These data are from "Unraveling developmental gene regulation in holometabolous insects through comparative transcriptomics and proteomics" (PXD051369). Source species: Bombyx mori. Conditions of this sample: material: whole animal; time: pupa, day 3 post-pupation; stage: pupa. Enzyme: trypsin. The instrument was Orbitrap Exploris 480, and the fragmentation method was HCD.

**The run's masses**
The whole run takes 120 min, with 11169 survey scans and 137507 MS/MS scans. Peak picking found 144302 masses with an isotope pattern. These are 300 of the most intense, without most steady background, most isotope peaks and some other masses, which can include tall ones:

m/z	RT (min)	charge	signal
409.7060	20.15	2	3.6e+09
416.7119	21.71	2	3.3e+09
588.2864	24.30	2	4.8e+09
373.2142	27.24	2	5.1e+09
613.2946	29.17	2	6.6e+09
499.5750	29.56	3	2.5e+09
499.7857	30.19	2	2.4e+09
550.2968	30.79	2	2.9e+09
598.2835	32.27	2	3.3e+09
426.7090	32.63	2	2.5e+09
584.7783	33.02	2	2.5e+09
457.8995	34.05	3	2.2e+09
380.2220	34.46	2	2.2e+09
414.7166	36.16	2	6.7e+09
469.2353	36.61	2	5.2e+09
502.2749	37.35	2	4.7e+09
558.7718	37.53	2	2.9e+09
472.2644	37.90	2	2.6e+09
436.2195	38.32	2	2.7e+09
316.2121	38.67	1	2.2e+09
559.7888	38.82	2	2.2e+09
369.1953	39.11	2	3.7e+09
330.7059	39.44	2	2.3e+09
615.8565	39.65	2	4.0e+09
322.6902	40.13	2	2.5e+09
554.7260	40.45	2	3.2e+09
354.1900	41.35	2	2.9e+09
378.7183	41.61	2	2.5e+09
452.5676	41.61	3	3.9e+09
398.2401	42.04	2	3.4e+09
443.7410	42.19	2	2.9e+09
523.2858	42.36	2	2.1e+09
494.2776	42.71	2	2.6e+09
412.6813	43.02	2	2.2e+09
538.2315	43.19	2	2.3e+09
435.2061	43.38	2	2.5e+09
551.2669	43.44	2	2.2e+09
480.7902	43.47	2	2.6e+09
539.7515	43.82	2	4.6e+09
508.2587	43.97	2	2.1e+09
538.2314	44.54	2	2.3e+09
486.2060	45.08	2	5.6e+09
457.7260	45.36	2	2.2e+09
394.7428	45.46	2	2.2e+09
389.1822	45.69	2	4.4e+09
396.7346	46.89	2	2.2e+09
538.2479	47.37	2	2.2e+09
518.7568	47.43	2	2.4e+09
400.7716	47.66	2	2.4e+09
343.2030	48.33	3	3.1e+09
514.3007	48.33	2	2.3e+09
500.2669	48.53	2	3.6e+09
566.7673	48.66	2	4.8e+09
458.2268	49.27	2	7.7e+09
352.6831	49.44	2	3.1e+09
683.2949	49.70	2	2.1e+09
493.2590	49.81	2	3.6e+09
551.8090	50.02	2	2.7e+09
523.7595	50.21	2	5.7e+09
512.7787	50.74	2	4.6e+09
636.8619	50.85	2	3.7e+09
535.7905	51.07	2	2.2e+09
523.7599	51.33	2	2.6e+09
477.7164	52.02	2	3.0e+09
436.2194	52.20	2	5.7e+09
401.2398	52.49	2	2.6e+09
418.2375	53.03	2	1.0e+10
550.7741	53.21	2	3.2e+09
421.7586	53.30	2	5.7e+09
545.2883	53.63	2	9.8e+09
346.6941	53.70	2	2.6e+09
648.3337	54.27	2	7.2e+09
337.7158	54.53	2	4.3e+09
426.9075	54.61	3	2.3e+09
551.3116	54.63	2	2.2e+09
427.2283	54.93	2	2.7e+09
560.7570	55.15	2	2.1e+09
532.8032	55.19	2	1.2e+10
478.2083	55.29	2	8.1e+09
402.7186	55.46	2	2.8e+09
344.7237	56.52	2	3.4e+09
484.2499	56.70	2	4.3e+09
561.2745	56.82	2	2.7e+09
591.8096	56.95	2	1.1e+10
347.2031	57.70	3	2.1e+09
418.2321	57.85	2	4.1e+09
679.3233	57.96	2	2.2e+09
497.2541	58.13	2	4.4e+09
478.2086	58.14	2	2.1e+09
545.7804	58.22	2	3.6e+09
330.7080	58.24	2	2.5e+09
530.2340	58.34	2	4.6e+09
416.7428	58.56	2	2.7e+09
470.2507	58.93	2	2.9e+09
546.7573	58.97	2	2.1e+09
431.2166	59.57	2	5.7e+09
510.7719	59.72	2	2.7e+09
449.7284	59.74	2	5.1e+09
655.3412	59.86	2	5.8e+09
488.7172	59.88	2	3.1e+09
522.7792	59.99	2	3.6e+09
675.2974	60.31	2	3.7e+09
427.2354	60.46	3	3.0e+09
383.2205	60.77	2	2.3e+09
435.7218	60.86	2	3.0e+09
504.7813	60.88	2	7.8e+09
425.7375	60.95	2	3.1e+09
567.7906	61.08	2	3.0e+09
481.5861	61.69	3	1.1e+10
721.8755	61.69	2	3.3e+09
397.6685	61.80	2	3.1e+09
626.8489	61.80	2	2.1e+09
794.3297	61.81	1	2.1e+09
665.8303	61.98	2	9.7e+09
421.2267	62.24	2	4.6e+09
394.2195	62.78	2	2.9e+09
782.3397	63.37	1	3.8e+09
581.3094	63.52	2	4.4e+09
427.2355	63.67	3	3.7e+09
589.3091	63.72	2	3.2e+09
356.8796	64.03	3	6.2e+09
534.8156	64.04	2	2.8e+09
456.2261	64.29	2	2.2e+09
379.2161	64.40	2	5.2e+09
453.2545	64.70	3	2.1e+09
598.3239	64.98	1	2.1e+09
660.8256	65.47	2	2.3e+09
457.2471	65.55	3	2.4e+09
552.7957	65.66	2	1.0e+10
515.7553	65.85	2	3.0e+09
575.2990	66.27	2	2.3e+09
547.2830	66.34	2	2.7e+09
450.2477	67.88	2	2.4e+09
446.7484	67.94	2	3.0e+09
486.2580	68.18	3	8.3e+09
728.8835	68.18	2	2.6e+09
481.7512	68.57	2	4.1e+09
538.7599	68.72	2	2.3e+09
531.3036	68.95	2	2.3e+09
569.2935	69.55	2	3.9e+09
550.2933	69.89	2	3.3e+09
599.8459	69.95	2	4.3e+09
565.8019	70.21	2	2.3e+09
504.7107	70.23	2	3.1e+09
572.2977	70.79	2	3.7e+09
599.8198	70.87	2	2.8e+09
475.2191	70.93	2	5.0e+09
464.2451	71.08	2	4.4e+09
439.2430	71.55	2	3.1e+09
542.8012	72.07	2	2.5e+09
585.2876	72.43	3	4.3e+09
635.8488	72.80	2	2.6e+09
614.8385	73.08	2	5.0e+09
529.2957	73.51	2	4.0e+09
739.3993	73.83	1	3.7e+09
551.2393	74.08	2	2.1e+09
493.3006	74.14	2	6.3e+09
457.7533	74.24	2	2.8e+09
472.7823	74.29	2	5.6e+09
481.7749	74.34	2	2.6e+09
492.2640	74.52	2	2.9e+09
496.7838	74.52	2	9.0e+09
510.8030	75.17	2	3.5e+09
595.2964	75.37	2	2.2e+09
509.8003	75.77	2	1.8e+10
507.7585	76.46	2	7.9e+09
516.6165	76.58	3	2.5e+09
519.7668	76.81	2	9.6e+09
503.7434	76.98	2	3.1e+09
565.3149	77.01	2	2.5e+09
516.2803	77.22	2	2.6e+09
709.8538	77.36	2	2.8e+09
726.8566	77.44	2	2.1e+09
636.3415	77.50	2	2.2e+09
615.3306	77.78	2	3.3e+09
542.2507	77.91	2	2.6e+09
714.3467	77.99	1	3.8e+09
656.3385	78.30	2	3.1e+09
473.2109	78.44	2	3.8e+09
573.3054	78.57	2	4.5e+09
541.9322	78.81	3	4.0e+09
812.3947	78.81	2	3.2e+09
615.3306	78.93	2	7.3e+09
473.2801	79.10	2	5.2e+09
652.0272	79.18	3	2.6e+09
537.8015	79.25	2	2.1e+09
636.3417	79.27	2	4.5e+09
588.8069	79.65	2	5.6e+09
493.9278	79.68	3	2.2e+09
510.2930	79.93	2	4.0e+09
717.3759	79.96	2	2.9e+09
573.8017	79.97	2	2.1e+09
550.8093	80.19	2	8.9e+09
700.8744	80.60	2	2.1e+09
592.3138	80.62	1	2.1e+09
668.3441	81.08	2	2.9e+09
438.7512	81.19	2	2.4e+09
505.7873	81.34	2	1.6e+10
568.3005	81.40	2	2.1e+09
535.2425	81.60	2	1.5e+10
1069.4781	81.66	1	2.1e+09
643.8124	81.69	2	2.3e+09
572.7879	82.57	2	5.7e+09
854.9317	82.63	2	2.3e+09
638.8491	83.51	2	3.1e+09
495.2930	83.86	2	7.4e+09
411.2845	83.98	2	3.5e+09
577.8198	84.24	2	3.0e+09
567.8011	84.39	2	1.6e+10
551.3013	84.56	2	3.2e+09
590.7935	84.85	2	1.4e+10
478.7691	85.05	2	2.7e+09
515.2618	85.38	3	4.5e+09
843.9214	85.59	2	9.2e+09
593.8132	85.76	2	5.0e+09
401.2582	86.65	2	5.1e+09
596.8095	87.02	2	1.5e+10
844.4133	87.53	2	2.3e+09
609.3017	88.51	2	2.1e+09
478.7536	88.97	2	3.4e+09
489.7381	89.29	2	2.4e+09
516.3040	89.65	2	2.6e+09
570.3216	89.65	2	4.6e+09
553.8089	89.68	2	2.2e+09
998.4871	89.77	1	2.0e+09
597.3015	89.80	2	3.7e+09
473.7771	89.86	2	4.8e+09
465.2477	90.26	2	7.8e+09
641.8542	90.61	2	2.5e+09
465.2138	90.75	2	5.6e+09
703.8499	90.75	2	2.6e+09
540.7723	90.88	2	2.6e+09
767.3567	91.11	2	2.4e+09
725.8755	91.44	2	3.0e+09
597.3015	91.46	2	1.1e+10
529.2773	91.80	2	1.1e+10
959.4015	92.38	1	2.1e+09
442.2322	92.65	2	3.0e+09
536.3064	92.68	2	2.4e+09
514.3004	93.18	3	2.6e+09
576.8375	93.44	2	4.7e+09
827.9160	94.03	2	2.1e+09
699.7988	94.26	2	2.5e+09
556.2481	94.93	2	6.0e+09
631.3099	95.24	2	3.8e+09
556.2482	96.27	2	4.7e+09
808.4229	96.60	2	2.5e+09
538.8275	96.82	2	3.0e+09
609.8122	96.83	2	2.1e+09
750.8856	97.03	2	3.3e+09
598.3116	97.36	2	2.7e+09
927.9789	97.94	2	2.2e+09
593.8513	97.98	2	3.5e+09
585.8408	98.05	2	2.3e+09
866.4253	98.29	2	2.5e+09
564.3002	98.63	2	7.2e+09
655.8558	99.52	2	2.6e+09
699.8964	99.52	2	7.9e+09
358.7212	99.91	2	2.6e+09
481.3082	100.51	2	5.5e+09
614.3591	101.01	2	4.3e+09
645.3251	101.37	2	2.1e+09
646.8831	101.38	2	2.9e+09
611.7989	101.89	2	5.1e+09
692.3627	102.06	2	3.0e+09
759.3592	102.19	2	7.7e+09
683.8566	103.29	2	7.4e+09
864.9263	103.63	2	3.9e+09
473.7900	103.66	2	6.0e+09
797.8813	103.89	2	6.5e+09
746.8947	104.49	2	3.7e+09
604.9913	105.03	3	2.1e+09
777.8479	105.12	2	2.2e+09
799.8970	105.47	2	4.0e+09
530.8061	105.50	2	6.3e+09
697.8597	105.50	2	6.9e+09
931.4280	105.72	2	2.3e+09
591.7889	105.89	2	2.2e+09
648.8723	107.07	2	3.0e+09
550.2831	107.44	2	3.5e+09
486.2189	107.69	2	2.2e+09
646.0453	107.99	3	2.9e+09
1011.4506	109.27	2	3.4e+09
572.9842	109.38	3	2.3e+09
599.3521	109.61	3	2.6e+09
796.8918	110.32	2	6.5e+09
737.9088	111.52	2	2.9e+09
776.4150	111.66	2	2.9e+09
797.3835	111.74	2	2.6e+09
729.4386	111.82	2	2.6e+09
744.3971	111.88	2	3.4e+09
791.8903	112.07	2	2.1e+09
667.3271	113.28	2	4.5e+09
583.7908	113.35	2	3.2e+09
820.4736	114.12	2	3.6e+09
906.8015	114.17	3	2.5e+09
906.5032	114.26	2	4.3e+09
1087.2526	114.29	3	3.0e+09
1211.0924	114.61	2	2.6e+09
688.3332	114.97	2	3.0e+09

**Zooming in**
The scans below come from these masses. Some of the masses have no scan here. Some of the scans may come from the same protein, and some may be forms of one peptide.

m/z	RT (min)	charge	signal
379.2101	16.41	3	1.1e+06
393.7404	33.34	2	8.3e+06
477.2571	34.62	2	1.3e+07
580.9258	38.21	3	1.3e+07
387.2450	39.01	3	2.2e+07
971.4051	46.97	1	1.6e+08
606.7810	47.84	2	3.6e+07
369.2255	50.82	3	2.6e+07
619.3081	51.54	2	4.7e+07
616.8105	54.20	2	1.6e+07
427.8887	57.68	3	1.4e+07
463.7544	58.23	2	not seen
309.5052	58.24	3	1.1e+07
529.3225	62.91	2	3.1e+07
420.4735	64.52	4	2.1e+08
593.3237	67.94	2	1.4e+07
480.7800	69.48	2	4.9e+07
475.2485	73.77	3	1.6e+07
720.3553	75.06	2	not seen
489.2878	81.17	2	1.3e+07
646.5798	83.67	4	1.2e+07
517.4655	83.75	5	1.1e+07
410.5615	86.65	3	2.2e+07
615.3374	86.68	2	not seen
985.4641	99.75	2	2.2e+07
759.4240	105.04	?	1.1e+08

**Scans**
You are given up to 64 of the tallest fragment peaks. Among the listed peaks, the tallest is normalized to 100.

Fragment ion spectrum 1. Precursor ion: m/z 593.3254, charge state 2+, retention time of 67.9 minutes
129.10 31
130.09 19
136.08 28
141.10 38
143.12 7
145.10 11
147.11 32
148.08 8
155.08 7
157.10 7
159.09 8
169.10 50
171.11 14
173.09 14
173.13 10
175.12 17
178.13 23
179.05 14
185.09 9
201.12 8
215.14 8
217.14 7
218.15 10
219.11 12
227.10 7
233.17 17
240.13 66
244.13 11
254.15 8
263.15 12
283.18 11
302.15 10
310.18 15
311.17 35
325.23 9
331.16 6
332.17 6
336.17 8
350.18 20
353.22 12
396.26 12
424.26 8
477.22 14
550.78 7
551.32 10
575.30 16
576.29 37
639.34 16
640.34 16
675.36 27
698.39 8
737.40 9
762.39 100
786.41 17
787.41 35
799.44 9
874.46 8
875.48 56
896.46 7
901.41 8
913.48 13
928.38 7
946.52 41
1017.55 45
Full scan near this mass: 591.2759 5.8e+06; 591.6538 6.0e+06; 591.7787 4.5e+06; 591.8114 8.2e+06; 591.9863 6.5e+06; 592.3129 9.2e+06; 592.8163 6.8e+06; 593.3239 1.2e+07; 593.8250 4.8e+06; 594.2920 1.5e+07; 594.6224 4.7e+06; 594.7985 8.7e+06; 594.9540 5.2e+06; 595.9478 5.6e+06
Leading candidate: APAALSVVAC(cam)AR
Confidence: 0.99
Peak annotations: 175.12 y1, 477.22 y4, 576.29 y5, 675.36 y6, 762.39 y7, 875.48 y8, 946.52 y9, 1017.55 y10, 169.10 b2, 240.13 b3, 311.17 b4, 424.26 b5, 141.10 a2, 283.18 a4, 396.26 a5, 143.12 internal VA-CO, 171.11 internal VA, 173.13 internal LS-CO, 201.12 internal LS, 353.22 internal PAAL

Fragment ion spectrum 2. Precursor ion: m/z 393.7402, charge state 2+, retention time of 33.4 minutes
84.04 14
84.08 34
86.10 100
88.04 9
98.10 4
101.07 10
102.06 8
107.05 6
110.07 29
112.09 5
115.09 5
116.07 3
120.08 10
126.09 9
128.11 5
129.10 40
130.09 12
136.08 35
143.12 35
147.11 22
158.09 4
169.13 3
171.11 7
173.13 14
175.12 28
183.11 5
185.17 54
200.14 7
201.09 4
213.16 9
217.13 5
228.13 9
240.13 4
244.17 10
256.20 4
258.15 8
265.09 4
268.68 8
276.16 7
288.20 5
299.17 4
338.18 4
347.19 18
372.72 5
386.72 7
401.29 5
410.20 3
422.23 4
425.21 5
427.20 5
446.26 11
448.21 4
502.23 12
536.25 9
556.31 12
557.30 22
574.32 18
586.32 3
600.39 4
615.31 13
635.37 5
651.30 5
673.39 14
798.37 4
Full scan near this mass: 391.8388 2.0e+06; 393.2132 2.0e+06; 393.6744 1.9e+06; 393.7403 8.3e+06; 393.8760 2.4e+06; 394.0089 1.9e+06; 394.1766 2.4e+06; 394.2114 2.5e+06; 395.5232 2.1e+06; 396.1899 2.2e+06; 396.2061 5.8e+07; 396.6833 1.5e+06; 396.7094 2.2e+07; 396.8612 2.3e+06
Leading candidate: LVQVAEK
Confidence: 0.99
Peak annotations: 147.11 y1, 276.16 y2, 347.19 y3, 446.26 y4, 574.32 y5, 673.39 y6, 213.16 b2, 129.10 y1-H2O, 130.09 y1-NH3, 258.15 y2-H2O, 556.31 y5-H2O, 557.30 y5-NH3, 185.17 a2, 299.17 internal QVA, 84.04 E-H2O immonium, 84.08 K-NH3 immonium, 86.10 L/I immonium, 101.07 Q immonium, 102.06 E immonium

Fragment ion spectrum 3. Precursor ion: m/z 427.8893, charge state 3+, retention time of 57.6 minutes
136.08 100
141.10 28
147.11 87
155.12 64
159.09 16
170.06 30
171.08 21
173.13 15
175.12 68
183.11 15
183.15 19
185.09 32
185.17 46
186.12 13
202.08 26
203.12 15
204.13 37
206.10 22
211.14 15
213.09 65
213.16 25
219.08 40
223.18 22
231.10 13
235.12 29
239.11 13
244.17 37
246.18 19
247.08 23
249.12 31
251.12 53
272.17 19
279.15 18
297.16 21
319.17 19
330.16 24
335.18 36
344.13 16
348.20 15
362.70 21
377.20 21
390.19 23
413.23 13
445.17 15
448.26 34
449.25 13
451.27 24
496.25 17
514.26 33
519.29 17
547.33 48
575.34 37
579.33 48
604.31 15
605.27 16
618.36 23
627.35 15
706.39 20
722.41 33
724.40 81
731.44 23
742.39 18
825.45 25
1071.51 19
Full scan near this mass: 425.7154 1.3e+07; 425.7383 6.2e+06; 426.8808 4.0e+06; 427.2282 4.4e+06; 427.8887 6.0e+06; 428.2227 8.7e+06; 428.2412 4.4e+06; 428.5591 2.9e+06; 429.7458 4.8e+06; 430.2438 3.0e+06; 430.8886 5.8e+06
Leading candidate: LPDMTPLHTEK
Confidence: 0.99
Peak annotations: 147.11 y1, 377.20 y3, 514.26 y4, 627.35 y5, 724.40 y6, 362.70 y6++, 825.45 y7, 413.23 y7++, 1071.51 y9, 390.19 y10+++, 211.14 b2, 496.25 y4-H2O, 249.12 y4-NH3++, 706.39 y6-H2O, 183.15 a2, 344.13 internal PDM, 348.20 internal PLH, 445.17 internal PDMT, 449.25 internal TPLH
Likely also present: SNIPHLVTVSGR, charge 3, m/z 427.24; its peaks: 175.12 y1, 202.08 b2, 319.17 y3, 519.29 y5, 618.36 y6, 731.44 y7

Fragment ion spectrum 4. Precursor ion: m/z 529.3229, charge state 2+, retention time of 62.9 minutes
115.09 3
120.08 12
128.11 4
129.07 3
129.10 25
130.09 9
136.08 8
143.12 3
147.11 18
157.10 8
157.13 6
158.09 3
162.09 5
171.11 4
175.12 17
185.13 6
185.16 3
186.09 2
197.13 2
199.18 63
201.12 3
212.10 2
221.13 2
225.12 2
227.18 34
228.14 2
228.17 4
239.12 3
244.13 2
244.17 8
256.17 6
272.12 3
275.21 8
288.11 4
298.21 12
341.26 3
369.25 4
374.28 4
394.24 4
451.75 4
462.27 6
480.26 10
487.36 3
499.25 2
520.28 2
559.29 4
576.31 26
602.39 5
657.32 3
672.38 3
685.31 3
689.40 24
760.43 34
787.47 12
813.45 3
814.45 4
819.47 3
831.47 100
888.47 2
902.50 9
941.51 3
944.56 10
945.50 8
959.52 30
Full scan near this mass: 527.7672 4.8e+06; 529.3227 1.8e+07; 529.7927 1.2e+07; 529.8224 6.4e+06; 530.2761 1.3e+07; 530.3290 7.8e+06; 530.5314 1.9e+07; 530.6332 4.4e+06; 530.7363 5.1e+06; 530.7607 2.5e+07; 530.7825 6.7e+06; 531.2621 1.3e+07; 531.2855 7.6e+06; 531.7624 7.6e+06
Leading candidate: LLAAINSTVR
Confidence: 0.99
Peak annotations: 175.12 y1, 462.27 y4, 576.31 y5, 689.40 y6, 760.43 y7, 831.47 y8, 944.56 y9, 227.18 b2, 298.21 b3, 369.25 b4, 158.09 y1-NH3, 559.29 y5-NH3, 813.45 y8-H2O, 814.45 y8-NH3, 199.18 a2, 341.26 a4, 157.13 internal LA-CO, 185.13 internal LA, 201.12 internal TV, 228.14 internal IN, 256.17 internal LAA

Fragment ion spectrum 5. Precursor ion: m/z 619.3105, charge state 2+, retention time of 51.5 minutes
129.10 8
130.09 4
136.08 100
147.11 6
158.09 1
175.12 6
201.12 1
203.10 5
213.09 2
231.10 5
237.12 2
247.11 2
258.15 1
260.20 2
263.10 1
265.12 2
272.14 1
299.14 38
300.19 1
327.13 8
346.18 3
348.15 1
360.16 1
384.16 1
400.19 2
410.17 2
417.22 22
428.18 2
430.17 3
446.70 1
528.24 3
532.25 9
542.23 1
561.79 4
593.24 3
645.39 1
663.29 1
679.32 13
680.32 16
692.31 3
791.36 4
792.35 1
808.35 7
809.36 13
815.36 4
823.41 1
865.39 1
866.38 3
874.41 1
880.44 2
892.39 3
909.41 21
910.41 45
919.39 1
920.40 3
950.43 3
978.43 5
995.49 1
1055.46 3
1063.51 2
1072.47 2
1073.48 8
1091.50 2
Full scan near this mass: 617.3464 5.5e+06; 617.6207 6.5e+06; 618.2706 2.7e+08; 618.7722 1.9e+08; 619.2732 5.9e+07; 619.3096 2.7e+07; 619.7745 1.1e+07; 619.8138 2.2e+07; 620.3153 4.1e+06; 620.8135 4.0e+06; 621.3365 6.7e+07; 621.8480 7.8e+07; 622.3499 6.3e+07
Leading candidate: (ac)-SYHYVVTAQK
Confidence: 0.80
Peak annotations: 147.11 y1, 645.39 y6, 430.17 b3, 593.24 b4, 692.31 b5, 791.36 b6, 1091.50 b9, 129.10 y1-H2O, 130.09 y1-NH3, 258.15 y2-NH3, 874.41 b7-H2O, 265.12 a2, 136.08 Y immonium
Likely also present: YYTEFDAGNR, charge 2, m/z 618.27; its peaks: 175.12 y1, 327.13 b2, 346.18 y3, 417.22 y4, 428.18 b3, 532.25 y5, 679.32 y6, 909.41 y8, 1072.47 y9

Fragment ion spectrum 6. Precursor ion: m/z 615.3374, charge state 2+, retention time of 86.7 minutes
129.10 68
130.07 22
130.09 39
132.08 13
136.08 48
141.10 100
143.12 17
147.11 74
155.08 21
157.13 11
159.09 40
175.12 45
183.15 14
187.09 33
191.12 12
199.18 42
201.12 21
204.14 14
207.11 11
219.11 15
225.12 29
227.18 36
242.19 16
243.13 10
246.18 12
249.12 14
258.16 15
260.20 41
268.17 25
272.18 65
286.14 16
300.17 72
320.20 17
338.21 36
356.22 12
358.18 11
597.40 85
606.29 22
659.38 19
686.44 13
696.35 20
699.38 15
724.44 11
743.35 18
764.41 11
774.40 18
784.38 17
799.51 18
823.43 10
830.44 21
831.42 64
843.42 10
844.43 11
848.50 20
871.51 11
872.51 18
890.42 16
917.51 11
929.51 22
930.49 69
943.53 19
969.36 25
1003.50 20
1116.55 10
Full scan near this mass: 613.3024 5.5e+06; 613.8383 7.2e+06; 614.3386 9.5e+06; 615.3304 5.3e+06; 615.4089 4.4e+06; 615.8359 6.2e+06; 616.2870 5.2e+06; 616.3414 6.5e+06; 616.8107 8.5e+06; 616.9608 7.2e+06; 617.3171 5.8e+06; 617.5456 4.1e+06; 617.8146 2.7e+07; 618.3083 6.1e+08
Leading candidate: ILLFHWSEGK
Confidence: 0.99
Peak annotations: 147.11 y1, 204.14 y2, 606.29 y5, 743.35 y6, 890.42 y7, 1003.50 y8, 227.18 b2, 129.10 y1-H2O, 130.09 y1-NH3, 199.18 a2, 159.09 W immonium

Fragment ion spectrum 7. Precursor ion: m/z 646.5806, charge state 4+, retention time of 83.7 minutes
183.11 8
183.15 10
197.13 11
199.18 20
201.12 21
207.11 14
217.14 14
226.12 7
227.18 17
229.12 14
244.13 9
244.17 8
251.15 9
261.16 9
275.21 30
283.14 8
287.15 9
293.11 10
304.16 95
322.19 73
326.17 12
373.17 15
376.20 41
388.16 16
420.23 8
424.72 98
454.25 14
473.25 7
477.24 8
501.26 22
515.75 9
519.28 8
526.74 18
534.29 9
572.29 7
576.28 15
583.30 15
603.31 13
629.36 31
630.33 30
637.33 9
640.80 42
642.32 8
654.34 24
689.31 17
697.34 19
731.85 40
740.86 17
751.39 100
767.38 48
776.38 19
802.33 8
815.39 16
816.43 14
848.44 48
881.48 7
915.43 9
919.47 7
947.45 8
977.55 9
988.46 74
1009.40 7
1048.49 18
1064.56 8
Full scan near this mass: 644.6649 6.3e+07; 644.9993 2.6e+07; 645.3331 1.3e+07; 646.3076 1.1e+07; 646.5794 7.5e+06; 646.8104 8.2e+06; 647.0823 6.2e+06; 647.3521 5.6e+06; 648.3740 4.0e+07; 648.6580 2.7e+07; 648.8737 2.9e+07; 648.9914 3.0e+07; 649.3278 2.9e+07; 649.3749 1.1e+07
Leading candidate: YSHLADDLHVEISAIAPPAEAHAR
Confidence: 0.99
Peak annotations: 454.25 y4, 583.30 y5, 654.34 y6, 751.39 y7, 376.20 y7++, 848.44 y8, 424.72 y8++, 919.47 y9, 388.16 b3, 572.29 b5, 802.33 b7, 915.43 b8, 526.74 b9++, 576.28 b10++, 640.80 b11++, 697.34 b12++, 740.86 b13++, 776.38 b14++, 283.14 y5-H2O++, 731.85 b13-H2O++, 767.38 b14-H2O++, 642.32 p-NH3++++, 183.11 internal IS-H2O, 201.12 internal IS, 229.12 internal DL, 251.15 internal HL, 322.19 internal HLA

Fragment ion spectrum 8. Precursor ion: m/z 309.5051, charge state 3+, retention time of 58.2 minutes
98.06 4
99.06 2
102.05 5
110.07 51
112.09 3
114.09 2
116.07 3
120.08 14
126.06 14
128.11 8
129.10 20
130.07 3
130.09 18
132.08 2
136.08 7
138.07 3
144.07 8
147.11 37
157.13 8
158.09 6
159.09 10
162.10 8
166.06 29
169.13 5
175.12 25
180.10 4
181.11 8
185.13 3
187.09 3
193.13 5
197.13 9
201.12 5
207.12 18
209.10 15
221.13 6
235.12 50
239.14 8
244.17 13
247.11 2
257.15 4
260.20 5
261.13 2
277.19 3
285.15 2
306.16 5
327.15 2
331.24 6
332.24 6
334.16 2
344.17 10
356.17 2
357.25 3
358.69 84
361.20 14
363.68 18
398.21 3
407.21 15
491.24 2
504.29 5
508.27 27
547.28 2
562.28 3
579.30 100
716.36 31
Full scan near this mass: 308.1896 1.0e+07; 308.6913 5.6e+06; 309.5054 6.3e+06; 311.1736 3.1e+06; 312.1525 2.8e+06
Leading candidate: IPHAFWR
Confidence: 0.99
Peak annotations: 175.12 y1, 361.20 y2, 508.27 y3, 579.30 y4, 716.36 y5, 358.69 y5++, 407.21 y6++, 158.09 y1-NH3, 344.17 y2-NH3, 491.24 y3-NH3, 562.28 y4-NH3, 193.13 b2-H2O, 181.11 internal HA-CO, 207.12 internal PH-CO, 209.10 internal HA, 235.12 internal PH, 306.16 internal PHA, 334.16 internal FW, 356.17 internal HAF, 110.07 H immonium, 112.09 R-NH3 immonium, 120.08 F immonium, 159.09 W immonium

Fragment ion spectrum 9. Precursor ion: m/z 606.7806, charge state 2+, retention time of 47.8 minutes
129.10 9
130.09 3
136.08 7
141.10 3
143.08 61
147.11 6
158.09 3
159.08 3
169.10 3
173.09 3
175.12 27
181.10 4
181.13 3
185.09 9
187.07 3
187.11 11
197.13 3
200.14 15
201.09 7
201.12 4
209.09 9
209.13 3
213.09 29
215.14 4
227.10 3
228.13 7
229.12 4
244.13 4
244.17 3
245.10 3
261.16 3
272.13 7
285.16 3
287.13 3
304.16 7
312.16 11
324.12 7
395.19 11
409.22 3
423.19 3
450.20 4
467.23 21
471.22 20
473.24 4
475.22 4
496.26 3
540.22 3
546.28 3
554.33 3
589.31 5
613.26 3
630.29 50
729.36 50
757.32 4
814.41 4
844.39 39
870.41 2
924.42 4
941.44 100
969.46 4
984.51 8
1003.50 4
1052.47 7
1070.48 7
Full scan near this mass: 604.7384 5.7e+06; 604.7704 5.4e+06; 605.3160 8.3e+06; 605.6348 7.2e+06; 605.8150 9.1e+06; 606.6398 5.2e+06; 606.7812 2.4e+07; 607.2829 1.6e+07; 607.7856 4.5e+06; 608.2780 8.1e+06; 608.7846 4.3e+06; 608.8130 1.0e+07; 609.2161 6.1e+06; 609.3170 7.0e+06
Leading candidate: AAEPDVYYER
Confidence: 0.99
Peak annotations: 175.12 y1, 304.16 y2, 467.23 y3, 630.29 y4, 729.36 y5, 844.39 y6, 941.44 y7, 471.22 y7++, 1070.48 y8, 143.08 b2, 272.13 b3, 158.09 y1-NH3, 287.13 y2-NH3, 450.20 y3-NH3, 613.26 y4-NH3, 1052.47 y8-H2O, 244.13 a3, 173.09 internal AE-CO, 185.09 internal PD-CO, 201.09 internal AE, 209.09 internal EP-H2O, 213.09 internal PD, 227.10 internal EP, 312.16 internal PDV, 475.22 internal PDVY, 136.08 Y immonium

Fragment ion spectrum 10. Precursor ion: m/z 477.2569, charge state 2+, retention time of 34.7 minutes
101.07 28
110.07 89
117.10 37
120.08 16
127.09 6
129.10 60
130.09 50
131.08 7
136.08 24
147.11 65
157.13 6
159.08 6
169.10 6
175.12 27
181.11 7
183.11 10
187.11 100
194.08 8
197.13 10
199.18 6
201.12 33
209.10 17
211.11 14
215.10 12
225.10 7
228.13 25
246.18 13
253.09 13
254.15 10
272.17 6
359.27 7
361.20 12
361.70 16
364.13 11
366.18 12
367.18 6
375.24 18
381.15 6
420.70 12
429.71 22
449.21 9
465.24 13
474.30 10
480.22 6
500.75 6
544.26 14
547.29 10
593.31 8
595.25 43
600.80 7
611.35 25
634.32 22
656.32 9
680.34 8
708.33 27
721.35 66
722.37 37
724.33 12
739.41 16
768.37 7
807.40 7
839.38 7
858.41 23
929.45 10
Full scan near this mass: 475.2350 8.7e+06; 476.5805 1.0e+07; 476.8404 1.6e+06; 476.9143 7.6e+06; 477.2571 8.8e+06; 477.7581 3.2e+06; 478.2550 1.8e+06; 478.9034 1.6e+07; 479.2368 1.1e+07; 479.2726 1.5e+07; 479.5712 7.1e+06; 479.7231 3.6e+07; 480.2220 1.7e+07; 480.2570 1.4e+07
Leading candidate: DVQHDIVK
Confidence: 0.99
Peak annotations: 147.11 y1, 246.18 y2, 359.27 y3, 474.30 y4, 611.35 y5, 739.41 y6, 215.10 b2, 480.22 b4, 595.25 b5, 708.33 b6, 807.40 b7, 129.10 y1-H2O, 130.09 y1-NH3, 361.20 y6-H2O++, 361.70 y6-NH3++, 187.11 a2, 680.34 a6, 225.10 internal HD-CO, 253.09 internal HD, 366.18 internal HDI, 381.15 internal QHD, 101.07 Q immonium, 110.07 H immonium
Likely also present: VQLSAAHSSGDVTR, charge 3, m/z 476.58; its peaks: 175.12 y1, 228.13 b2, 375.24 y3, 547.29 y5, 634.32 y6, 721.35 y7, 858.41 y8, 929.45 y9

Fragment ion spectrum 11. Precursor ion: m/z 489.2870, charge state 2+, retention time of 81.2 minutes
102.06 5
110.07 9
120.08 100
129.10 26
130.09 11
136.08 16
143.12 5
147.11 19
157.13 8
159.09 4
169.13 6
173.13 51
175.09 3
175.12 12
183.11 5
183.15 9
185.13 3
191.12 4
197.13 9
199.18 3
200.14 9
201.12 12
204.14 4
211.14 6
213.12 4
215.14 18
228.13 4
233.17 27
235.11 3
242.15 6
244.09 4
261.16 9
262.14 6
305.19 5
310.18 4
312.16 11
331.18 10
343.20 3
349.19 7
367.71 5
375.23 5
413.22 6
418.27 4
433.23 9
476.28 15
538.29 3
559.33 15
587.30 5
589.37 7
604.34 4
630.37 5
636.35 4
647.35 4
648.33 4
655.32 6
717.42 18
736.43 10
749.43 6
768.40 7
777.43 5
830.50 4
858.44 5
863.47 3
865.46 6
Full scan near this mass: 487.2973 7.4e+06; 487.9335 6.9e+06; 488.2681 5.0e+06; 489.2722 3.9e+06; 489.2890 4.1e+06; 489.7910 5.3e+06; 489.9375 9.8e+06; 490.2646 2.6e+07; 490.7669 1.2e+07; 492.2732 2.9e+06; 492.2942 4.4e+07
Leading candidate: FLLQTLDK
Confidence: 0.99
Peak annotations: 147.11 y1, 262.14 y2, 375.23 y3, 476.28 y4, 604.34 y5, 717.42 y6, 830.50 y7, 261.16 b2, 129.10 y1-H2O, 130.09 y1-NH3, 587.30 y5-NH3, 233.17 a2, 343.20 internal LQT, 120.08 F immonium

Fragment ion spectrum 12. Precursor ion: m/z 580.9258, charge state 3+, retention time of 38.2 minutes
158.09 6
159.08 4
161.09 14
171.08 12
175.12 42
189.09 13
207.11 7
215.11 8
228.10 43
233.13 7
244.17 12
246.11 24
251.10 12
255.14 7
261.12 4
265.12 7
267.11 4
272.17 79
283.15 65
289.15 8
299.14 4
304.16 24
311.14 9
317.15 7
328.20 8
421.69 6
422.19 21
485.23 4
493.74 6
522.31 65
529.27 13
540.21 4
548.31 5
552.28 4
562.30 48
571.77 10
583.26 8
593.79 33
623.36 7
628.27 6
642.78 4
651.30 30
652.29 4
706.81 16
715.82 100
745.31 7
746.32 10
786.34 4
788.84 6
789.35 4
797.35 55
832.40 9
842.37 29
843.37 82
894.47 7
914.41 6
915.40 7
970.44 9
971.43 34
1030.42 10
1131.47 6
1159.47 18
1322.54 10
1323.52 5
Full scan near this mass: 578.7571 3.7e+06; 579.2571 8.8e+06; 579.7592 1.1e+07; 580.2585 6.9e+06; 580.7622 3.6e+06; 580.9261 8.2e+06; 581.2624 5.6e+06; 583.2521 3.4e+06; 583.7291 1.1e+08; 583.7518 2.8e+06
Leading candidate: FYEDEAHYREEPR
Confidence: 0.99
Peak annotations: 175.12 y1, 272.17 y2, 493.74 y7++, 529.27 y8++, 593.79 y9++, 651.30 y10++, 715.82 y11++, 797.35 y12++, 311.14 b2, 158.09 y1-NH3, 255.14 y2-NH3, 832.40 y6-NH3, 485.23 y7-NH3++, 642.78 y10-NH3++, 706.81 y11-H2O++, 788.84 y12-NH3++, 1322.54 b10-H2O, 1323.52 b10-NH3, 283.15 a2

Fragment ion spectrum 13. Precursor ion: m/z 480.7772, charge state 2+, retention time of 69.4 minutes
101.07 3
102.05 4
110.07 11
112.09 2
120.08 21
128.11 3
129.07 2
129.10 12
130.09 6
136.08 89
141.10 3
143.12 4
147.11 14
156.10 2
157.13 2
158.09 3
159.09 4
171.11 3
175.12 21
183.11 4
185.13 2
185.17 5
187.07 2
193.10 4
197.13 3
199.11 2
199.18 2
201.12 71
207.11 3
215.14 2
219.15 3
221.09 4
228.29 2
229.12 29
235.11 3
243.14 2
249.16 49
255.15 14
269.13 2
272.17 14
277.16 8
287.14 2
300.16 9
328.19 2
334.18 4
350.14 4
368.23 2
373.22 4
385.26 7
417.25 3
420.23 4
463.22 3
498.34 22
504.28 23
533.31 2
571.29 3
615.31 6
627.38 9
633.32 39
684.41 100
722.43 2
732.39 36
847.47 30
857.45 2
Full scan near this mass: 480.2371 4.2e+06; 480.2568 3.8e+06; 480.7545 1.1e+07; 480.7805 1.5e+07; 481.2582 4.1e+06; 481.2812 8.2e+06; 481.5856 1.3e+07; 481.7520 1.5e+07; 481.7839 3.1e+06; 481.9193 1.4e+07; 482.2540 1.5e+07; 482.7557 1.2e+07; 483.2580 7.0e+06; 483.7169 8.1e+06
Leading candidate: LYGEIIPR
Confidence: 0.90
Peak annotations: 175.12 y1, 272.17 y2, 385.26 y3, 498.34 y4, 627.38 y5, 684.41 y6, 847.47 y7, 277.16 b2, 334.18 b3, 463.22 b4, 158.09 y1-NH3, 255.15 y2-NH3, 368.23 y3-NH3, 249.16 a2, 187.07 internal GE, 193.10 internal YG-CO, 215.14 internal EI-CO, 221.09 internal YG, 243.14 internal EI, 300.16 internal GEI, 350.14 internal YGE, 102.05 E immonium, 112.09 R-NH3 immonium, 136.08 Y immonium

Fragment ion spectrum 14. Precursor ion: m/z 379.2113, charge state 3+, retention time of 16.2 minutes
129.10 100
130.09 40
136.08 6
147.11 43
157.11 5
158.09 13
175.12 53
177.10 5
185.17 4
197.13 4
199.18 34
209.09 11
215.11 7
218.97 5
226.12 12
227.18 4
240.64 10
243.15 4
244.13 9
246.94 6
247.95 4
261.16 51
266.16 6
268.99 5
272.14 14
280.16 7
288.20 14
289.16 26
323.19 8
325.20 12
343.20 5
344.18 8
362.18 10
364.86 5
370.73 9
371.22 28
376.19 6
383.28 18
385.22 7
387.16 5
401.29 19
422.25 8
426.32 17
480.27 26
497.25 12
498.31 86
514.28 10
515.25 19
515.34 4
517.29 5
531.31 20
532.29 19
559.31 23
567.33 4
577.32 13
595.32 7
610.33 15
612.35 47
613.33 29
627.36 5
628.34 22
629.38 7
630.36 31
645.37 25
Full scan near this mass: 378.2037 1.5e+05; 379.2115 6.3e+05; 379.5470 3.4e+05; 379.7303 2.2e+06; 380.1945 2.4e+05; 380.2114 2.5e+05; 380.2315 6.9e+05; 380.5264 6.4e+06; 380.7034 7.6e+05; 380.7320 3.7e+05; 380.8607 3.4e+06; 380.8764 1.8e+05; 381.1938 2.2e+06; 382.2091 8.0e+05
Leading candidate: RPAPHPPAHR
Confidence: 0.55
Peak annotations: 175.12 y1, 480.27 y4, 240.64 y4++, 577.32 y5, 289.16 y5++, 325.20 b3, 422.25 b4, 559.31 b5, 280.16 b5++, 157.11 y1-H2O, 158.09 y1-NH3

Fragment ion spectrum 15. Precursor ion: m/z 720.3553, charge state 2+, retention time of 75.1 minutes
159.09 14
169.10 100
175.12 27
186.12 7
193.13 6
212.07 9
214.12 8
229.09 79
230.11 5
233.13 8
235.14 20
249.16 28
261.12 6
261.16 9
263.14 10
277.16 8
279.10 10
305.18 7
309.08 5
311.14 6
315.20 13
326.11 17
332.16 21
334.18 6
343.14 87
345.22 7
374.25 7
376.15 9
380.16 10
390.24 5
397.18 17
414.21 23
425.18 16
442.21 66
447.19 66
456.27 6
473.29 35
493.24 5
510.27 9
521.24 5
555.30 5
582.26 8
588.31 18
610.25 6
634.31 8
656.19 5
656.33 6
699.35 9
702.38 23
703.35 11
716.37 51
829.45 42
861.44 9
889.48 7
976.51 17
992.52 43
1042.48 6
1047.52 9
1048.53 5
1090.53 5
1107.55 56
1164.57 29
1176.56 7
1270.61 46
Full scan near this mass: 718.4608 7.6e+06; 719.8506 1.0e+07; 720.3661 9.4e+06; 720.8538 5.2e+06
Leading candidate: not identified

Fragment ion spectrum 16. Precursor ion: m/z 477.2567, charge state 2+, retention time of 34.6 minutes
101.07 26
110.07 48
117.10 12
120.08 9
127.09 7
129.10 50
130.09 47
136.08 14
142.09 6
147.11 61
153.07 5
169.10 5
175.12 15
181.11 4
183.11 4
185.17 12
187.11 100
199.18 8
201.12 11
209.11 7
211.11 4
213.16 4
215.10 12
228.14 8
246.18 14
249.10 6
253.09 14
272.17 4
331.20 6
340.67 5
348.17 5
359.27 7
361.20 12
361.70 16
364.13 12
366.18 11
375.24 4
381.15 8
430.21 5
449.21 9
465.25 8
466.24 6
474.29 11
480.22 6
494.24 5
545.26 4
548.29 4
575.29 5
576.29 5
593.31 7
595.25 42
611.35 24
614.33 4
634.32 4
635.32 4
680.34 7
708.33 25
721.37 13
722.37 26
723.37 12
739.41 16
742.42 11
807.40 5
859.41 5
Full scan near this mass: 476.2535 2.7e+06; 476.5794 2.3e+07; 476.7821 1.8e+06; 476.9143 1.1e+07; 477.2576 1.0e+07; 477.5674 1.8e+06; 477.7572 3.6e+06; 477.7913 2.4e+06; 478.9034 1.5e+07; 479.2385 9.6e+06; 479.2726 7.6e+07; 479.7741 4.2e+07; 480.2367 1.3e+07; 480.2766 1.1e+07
The same precursor as scan 10 and at about the same time. Recurring here: scan 10's b6, b7, y1, y2, y3, y4, y5 and y6.
Leading candidate: DVQHDIVK
Confidence: 0.99
Peak annotations: 147.11 y1, 246.18 y2, 359.27 y3, 474.29 y4, 611.35 y5, 739.41 y6, 215.10 b2, 480.22 b4, 595.25 b5, 708.33 b6, 807.40 b7, 129.10 y1-H2O, 130.09 y1-NH3, 361.20 y6-H2O++, 361.70 y6-NH3++, 187.11 a2, 680.34 a6, 185.17 internal IV-CO, 213.16 internal IV, 228.14 internal VQ, 253.09 internal HD, 366.18 internal HDI, 381.15 internal QHD, 465.25 internal HDIV, 494.24 internal QHDI, 101.07 Q immonium, 110.07 H immonium

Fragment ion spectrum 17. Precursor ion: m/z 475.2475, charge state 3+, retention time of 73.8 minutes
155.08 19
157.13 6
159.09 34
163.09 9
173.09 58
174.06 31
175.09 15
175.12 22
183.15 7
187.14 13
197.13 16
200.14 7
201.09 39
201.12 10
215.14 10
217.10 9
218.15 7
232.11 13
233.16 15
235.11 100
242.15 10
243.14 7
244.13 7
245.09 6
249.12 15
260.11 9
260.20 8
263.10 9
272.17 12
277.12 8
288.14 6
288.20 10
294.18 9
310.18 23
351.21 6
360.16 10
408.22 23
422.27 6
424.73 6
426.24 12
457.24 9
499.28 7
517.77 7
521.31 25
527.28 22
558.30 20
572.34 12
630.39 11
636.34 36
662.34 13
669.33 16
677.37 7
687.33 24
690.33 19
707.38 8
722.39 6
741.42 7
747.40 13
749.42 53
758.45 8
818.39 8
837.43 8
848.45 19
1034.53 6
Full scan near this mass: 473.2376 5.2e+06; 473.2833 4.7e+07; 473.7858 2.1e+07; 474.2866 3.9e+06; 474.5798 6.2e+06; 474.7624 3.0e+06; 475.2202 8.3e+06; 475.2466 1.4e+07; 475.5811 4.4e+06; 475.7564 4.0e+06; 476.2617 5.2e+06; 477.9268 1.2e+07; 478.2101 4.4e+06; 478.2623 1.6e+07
Leading candidate: LFEWTSDKELR
Confidence: 0.90
Peak annotations: 175.12 y1, 288.20 y2, 747.40 y6, 848.45 y7, 424.73 y7++, 1034.53 y8, 517.77 y8++, 233.16 a2, 159.09 W immonium

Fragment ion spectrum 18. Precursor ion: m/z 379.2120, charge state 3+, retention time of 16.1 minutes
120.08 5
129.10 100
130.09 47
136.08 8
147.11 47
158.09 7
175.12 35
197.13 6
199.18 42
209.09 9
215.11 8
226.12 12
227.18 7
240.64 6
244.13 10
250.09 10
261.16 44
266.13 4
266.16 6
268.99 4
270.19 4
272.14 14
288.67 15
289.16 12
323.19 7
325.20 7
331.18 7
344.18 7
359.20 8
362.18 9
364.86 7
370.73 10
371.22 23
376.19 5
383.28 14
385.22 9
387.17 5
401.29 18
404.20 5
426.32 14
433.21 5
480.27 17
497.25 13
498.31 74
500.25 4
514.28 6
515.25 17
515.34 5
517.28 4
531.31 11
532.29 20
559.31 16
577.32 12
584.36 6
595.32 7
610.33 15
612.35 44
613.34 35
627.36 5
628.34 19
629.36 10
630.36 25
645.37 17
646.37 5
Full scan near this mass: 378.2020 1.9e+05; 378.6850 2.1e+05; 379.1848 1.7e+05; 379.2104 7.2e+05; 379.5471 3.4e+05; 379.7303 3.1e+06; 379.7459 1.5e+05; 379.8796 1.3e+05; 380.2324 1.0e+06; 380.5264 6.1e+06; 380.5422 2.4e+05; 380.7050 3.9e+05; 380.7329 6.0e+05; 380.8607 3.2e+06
Leading candidate: RPAPHPPAHR
Confidence: 0.45
Peak annotations: 175.12 y1, 480.27 y4, 240.64 y4++, 577.32 y5, 289.16 y5++, 325.20 b3, 559.31 b5, 158.09 y1-NH3

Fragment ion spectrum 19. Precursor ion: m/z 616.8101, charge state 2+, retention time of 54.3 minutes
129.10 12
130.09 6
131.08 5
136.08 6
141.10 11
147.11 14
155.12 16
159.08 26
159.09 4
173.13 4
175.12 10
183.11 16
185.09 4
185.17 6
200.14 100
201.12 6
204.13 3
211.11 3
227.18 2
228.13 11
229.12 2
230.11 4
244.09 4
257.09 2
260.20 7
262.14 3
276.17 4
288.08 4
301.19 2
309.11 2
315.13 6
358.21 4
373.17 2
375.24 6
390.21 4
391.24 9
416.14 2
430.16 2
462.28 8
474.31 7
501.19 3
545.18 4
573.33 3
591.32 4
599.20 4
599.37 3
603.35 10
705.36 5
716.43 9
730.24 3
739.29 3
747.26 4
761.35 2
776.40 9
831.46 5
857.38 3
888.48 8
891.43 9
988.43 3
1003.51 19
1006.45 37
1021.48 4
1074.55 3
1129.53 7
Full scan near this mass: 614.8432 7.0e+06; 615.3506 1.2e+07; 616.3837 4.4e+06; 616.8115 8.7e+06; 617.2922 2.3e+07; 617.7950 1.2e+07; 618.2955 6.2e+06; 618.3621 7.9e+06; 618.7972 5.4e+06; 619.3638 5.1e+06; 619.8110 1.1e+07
Leading candidate: TGAN(deam)GDLEVVTR
Confidence: 0.99
Peak annotations: 175.12 y1, 276.17 y2, 375.24 y3, 474.31 y4, 603.35 y5, 716.43 y6, 831.46 y7, 888.48 y8, 1003.51 y9, 1074.55 y10, 159.08 b2, 230.11 b3, 358.21 y3-NH3, 131.08 a2, 244.09 internal GAN(deam), 288.08 internal N(deam)GD

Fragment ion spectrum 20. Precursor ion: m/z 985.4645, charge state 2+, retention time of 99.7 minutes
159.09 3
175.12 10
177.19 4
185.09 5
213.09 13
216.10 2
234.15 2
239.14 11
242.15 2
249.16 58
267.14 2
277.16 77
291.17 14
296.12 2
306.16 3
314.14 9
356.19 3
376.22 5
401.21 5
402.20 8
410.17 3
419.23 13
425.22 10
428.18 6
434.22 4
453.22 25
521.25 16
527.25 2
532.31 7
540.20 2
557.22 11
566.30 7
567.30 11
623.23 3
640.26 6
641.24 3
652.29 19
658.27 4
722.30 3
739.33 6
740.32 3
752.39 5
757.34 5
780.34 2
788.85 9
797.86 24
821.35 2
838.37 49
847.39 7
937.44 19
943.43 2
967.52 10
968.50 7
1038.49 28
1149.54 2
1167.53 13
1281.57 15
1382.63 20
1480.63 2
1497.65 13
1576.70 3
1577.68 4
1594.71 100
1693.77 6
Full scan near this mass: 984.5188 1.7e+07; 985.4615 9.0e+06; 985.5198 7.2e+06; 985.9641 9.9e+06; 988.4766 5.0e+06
Leading candidate: YLVPDTNETVWMSQMR
Confidence: 0.99
Peak annotations: 175.12 y1, 306.16 y2, 434.22 y3, 521.25 y4, 652.29 y5, 838.37 y6, 937.44 y7, 1038.49 y8, 1167.53 y9, 1281.57 y10, 1382.63 y11, 1497.65 y12, 1594.71 y13, 797.86 y13++, 1693.77 y14, 847.39 y14++, 277.16 b2, 376.22 b3, 821.35 y6-NH3, 1480.63 y12-NH3, 1576.70 y13-H2O, 1577.68 y13-NH3, 788.85 y13-H2O++, 249.16 a2, 185.09 internal PD-CO, 213.09 internal PD, 216.10 internal TN, 296.12 internal PDT-H2O, 314.14 internal PDT, 428.18 internal PDTN, 557.22 internal PDTNE, 658.27 internal PDTNET, 159.09 W immonium

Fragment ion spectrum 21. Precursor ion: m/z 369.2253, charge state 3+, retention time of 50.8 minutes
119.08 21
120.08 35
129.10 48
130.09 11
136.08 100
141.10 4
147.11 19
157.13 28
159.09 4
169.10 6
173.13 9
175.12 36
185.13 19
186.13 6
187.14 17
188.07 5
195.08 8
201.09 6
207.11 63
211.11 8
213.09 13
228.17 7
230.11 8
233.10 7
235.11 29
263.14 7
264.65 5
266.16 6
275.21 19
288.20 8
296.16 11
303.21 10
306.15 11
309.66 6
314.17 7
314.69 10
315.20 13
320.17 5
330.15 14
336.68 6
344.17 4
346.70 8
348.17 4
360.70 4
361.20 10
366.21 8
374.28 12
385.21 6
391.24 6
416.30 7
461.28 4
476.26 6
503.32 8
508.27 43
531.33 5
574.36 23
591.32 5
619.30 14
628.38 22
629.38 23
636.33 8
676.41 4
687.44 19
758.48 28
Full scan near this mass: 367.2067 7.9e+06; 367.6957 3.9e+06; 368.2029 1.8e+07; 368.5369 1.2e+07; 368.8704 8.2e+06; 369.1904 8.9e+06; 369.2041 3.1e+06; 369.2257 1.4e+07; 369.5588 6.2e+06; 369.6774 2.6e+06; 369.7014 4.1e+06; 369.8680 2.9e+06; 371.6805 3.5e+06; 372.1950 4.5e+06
Leading candidate: IAYALAEVKK
Confidence: 0.99
Peak annotations: 147.11 y1, 275.21 y2, 374.28 y3, 503.32 y4, 574.36 y5, 687.44 y6, 758.48 y7, 461.28 y8++, 185.13 b2, 129.10 y1-H2O, 130.09 y1-NH3, 157.13 a2, 296.16 internal LAE-H2O, 306.15 internal AYA, 314.17 internal LAE, 385.21 internal ALAE, 136.08 Y immonium

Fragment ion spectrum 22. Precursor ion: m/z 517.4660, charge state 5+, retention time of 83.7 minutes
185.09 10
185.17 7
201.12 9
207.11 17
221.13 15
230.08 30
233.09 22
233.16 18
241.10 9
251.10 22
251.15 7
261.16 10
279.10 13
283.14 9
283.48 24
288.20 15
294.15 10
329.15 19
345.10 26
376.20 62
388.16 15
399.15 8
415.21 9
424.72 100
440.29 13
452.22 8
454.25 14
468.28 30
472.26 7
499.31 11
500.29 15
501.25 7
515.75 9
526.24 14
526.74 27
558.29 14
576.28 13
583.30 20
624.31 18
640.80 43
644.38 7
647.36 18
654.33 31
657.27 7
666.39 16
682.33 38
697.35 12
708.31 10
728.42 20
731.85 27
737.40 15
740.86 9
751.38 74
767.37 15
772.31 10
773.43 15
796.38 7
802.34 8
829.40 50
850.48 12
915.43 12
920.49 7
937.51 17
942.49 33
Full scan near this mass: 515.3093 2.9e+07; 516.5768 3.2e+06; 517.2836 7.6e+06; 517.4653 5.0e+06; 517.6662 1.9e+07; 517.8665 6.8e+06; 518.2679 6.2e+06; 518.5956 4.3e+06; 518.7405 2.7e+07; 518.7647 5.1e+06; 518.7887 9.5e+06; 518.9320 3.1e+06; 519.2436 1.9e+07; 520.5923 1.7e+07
The same neutral mass as scan 7, at another charge and at about the same time. The peaks in common include that scan's b12++, b13++, y4, y5, y6, y7, y7++ and y8++.
Leading candidate: YSHLADDLHVEISAIAPPAEAHAR
Confidence: 0.99
Peak annotations: 454.25 y4, 583.30 y5, 654.33 y6, 751.38 y7, 376.20 y7++, 424.72 y8++, 283.48 y8+++, 251.10 b2, 388.16 b3, 501.25 b4, 802.34 b7, 915.43 b8, 526.74 b9++, 576.28 b10++, 640.80 b11++, 697.35 b12++, 740.86 b13++, 283.14 y5-H2O++, 233.09 b2-H2O, 731.85 b13-H2O++, 767.37 b14-H2O++, 201.12 internal IS, 251.15 internal HL

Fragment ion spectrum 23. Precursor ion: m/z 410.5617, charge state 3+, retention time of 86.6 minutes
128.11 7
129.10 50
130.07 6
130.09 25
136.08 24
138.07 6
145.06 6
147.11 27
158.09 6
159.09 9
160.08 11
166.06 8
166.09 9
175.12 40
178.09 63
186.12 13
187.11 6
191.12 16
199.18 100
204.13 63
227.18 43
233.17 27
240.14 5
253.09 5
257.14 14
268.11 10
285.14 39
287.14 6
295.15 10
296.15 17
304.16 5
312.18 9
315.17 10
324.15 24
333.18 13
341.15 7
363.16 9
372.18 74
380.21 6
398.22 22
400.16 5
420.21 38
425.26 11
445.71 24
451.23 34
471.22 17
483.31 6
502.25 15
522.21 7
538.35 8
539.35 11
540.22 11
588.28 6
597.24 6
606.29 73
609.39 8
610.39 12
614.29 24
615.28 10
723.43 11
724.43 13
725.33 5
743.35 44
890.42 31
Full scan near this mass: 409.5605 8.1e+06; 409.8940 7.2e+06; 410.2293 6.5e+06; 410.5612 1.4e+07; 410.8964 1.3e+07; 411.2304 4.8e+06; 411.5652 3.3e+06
The same neutral mass as scan 6, in a different charge state and at about the same time. Recurring here: that scan's b2, y1, y2, y5, y6 and y7.
Leading candidate: ILLFHWSEGK
Confidence: 0.99
Peak annotations: 147.11 y1, 204.13 y2, 333.18 y3, 420.21 y4, 606.29 y5, 743.35 y6, 372.18 y6++, 890.42 y7, 445.71 y7++, 502.25 y8++, 227.18 b2, 129.10 y1-H2O, 130.09 y1-NH3, 186.12 y2-H2O, 187.11 y2-NH3, 315.17 y3-H2O, 588.28 y5-H2O, 199.18 a2, 257.14 internal FH-CO, 285.14 internal FH, 296.15 internal HW-CO, 324.15 internal HW, 398.22 internal LFH, 471.22 internal FHW, 540.22 internal HWSE, 159.09 W immonium

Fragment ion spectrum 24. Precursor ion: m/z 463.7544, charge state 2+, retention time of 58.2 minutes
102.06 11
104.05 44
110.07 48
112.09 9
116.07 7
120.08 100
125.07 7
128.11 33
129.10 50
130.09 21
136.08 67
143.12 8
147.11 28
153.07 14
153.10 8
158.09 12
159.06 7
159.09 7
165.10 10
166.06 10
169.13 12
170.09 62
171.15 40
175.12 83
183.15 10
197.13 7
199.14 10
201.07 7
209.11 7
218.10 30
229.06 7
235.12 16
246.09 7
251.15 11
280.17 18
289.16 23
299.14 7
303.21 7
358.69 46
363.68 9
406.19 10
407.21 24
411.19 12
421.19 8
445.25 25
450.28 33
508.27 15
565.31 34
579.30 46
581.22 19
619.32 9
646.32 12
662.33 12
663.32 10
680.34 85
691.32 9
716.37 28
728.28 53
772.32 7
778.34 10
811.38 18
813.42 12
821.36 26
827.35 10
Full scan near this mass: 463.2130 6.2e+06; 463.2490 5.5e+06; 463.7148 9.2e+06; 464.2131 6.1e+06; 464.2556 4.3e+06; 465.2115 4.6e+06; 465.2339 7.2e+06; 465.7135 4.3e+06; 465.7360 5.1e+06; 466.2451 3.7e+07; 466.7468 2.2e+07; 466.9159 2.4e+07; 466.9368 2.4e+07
Same neutral mass as scan 8, in a different charge state and at about the same time. The peaks in common include scan 8's y1, y3, y4, y5, y5++ and y6++.
Leading candidate: IPHAFWR
Confidence: 0.98
Peak annotations: 175.12 y1, 508.27 y3, 579.30 y4, 716.37 y5, 358.69 y5++, 813.42 y6, 407.21 y6++, 158.09 y1-NH3, 183.15 a2, 110.07 H immonium, 112.09 R-NH3 immonium, 120.08 F immonium, 159.09 W immonium

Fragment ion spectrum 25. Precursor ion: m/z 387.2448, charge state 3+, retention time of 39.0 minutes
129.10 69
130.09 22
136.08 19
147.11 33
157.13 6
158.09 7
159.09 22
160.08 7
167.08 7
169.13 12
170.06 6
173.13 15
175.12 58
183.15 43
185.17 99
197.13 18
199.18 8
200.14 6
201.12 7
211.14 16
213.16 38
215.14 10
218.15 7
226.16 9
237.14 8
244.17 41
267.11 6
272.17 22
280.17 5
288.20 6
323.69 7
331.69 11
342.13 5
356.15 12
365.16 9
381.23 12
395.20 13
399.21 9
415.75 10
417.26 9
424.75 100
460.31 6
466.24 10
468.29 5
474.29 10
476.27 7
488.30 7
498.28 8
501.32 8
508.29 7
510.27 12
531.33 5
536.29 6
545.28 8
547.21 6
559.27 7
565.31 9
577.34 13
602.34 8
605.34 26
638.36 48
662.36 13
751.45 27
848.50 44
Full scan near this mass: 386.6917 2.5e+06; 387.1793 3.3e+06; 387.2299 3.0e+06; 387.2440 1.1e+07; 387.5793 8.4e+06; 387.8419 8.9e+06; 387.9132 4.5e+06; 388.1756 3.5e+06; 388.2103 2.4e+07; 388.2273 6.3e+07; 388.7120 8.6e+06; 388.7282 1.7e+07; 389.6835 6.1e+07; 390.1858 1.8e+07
Leading candidate: VLVPIKEHPK
Confidence: 0.99
Peak annotations: 147.11 y1, 244.17 y2, 381.23 y3, 510.27 y4, 638.36 y5, 751.45 y6, 848.50 y7, 424.75 y7++, 474.29 y8++, 213.16 b2, 129.10 y1-H2O, 130.09 y1-NH3, 226.16 y2-H2O, 415.75 y7-H2O++, 185.17 a2, 169.13 internal VP-CO, 183.15 internal PI-CO, 197.13 internal VP, 211.14 internal PI, 267.11 internal EH, 395.20 internal KEH, 508.29 internal IKEH, 605.34 internal PIKEH

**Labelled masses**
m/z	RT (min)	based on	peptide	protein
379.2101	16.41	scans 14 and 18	RPAPHPPAHR (uncertain)	K Homology domain-containing protein (A0A8R2R0Y5), if the peptide is right
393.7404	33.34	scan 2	LVQVAEK	DNA damage-binding protein 1 (A0A8R2AJ91)
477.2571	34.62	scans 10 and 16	DVQHDIVK	DNA damage-binding protein 1 (A0A8R2AJ91)
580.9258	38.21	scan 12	FYEDEAHYREEPR	K Homology domain-containing protein (A0A8R2R0Y5)
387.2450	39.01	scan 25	VLVPIKEHPK	K Homology domain-containing protein (A0A8R2R0Y5)
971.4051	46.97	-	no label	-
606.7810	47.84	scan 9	AAEPDVYYER	K Homology domain-containing protein (A0A8R2R0Y5)
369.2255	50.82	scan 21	IAYALAEVKK	K Homology domain-containing protein (A0A8R2R0Y5)
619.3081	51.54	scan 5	(ac)-SYHYVVTAQK (uncertain)	DNA damage-binding protein 1 (A0A8R2AJ91), if the peptide is right
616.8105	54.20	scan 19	TGAN(deam)GDLEVVTR	DNA damage-binding protein 1 (A0A8R2AJ91)
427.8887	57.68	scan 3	LPDMTPLHTEK	DNA damage-binding protein 1 (A0A8R2AJ91)
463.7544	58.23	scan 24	IPHAFWR	DNA damage-binding protein 1 (A0A8R2AJ91)
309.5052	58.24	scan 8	IPHAFWR	DNA damage-binding protein 1 (A0A8R2AJ91)
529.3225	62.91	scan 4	LLAAINSTVR	DNA damage-binding protein 1 (A0A8R2AJ91)
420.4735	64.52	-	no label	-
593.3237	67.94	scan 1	APAALSVVAC(cam)AR	DNA damage-binding protein 1 (A0A8R2AJ91)
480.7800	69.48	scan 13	LYGEIIPR	DNA damage-binding protein 1 (A0A8R2AJ91)
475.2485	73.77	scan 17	LFEWTSDKELR	DNA damage-binding protein 1 (A0A8R2AJ91)
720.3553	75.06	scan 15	no label	-
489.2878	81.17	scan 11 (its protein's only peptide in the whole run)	FLLQTLDK	Integrator complex subunit 4 (A0A8R1WHG4) (rests on one peptide)
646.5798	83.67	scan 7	YSHLADDLHVEISAIAPPAEAHAR	K Homology domain-containing protein (A0A8R2R0Y5)
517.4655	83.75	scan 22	YSHLADDLHVEISAIAPPAEAHAR	K Homology domain-containing protein (A0A8R2R0Y5)
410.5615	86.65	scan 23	ILLFHWSEGK	DNA damage-binding protein 1 (A0A8R2AJ91)
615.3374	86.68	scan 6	ILLFHWSEGK	DNA damage-binding protein 1 (A0A8R2AJ91)
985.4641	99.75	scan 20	YLVPDTNETVWMSQMR	K Homology domain-containing protein (A0A8R2R0Y5)
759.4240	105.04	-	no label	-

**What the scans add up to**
- Scans 1, 2, 3, 4, 6, 8, 10, 13, 16, 17, 19, 23 and 24: 10 peptides of DNA damage-binding protein 1 (A0A8R2AJ91). These scans cover residues 93-104, 495-506, 568-586, 815-831, 847-867, 1036-1042 and 1071-1078 of its 1108 residues. Scan 5 may belong here too.
- Scans 7, 9, 12, 20, 21, 22 and 25: 6 peptides of K Homology domain-containing protein (A0A8R2R0Y5). These scans cover residues 101-110, 161-210, 303-312 and 317-329 of its 377 residues. Scans 14 and 18 may belong here too.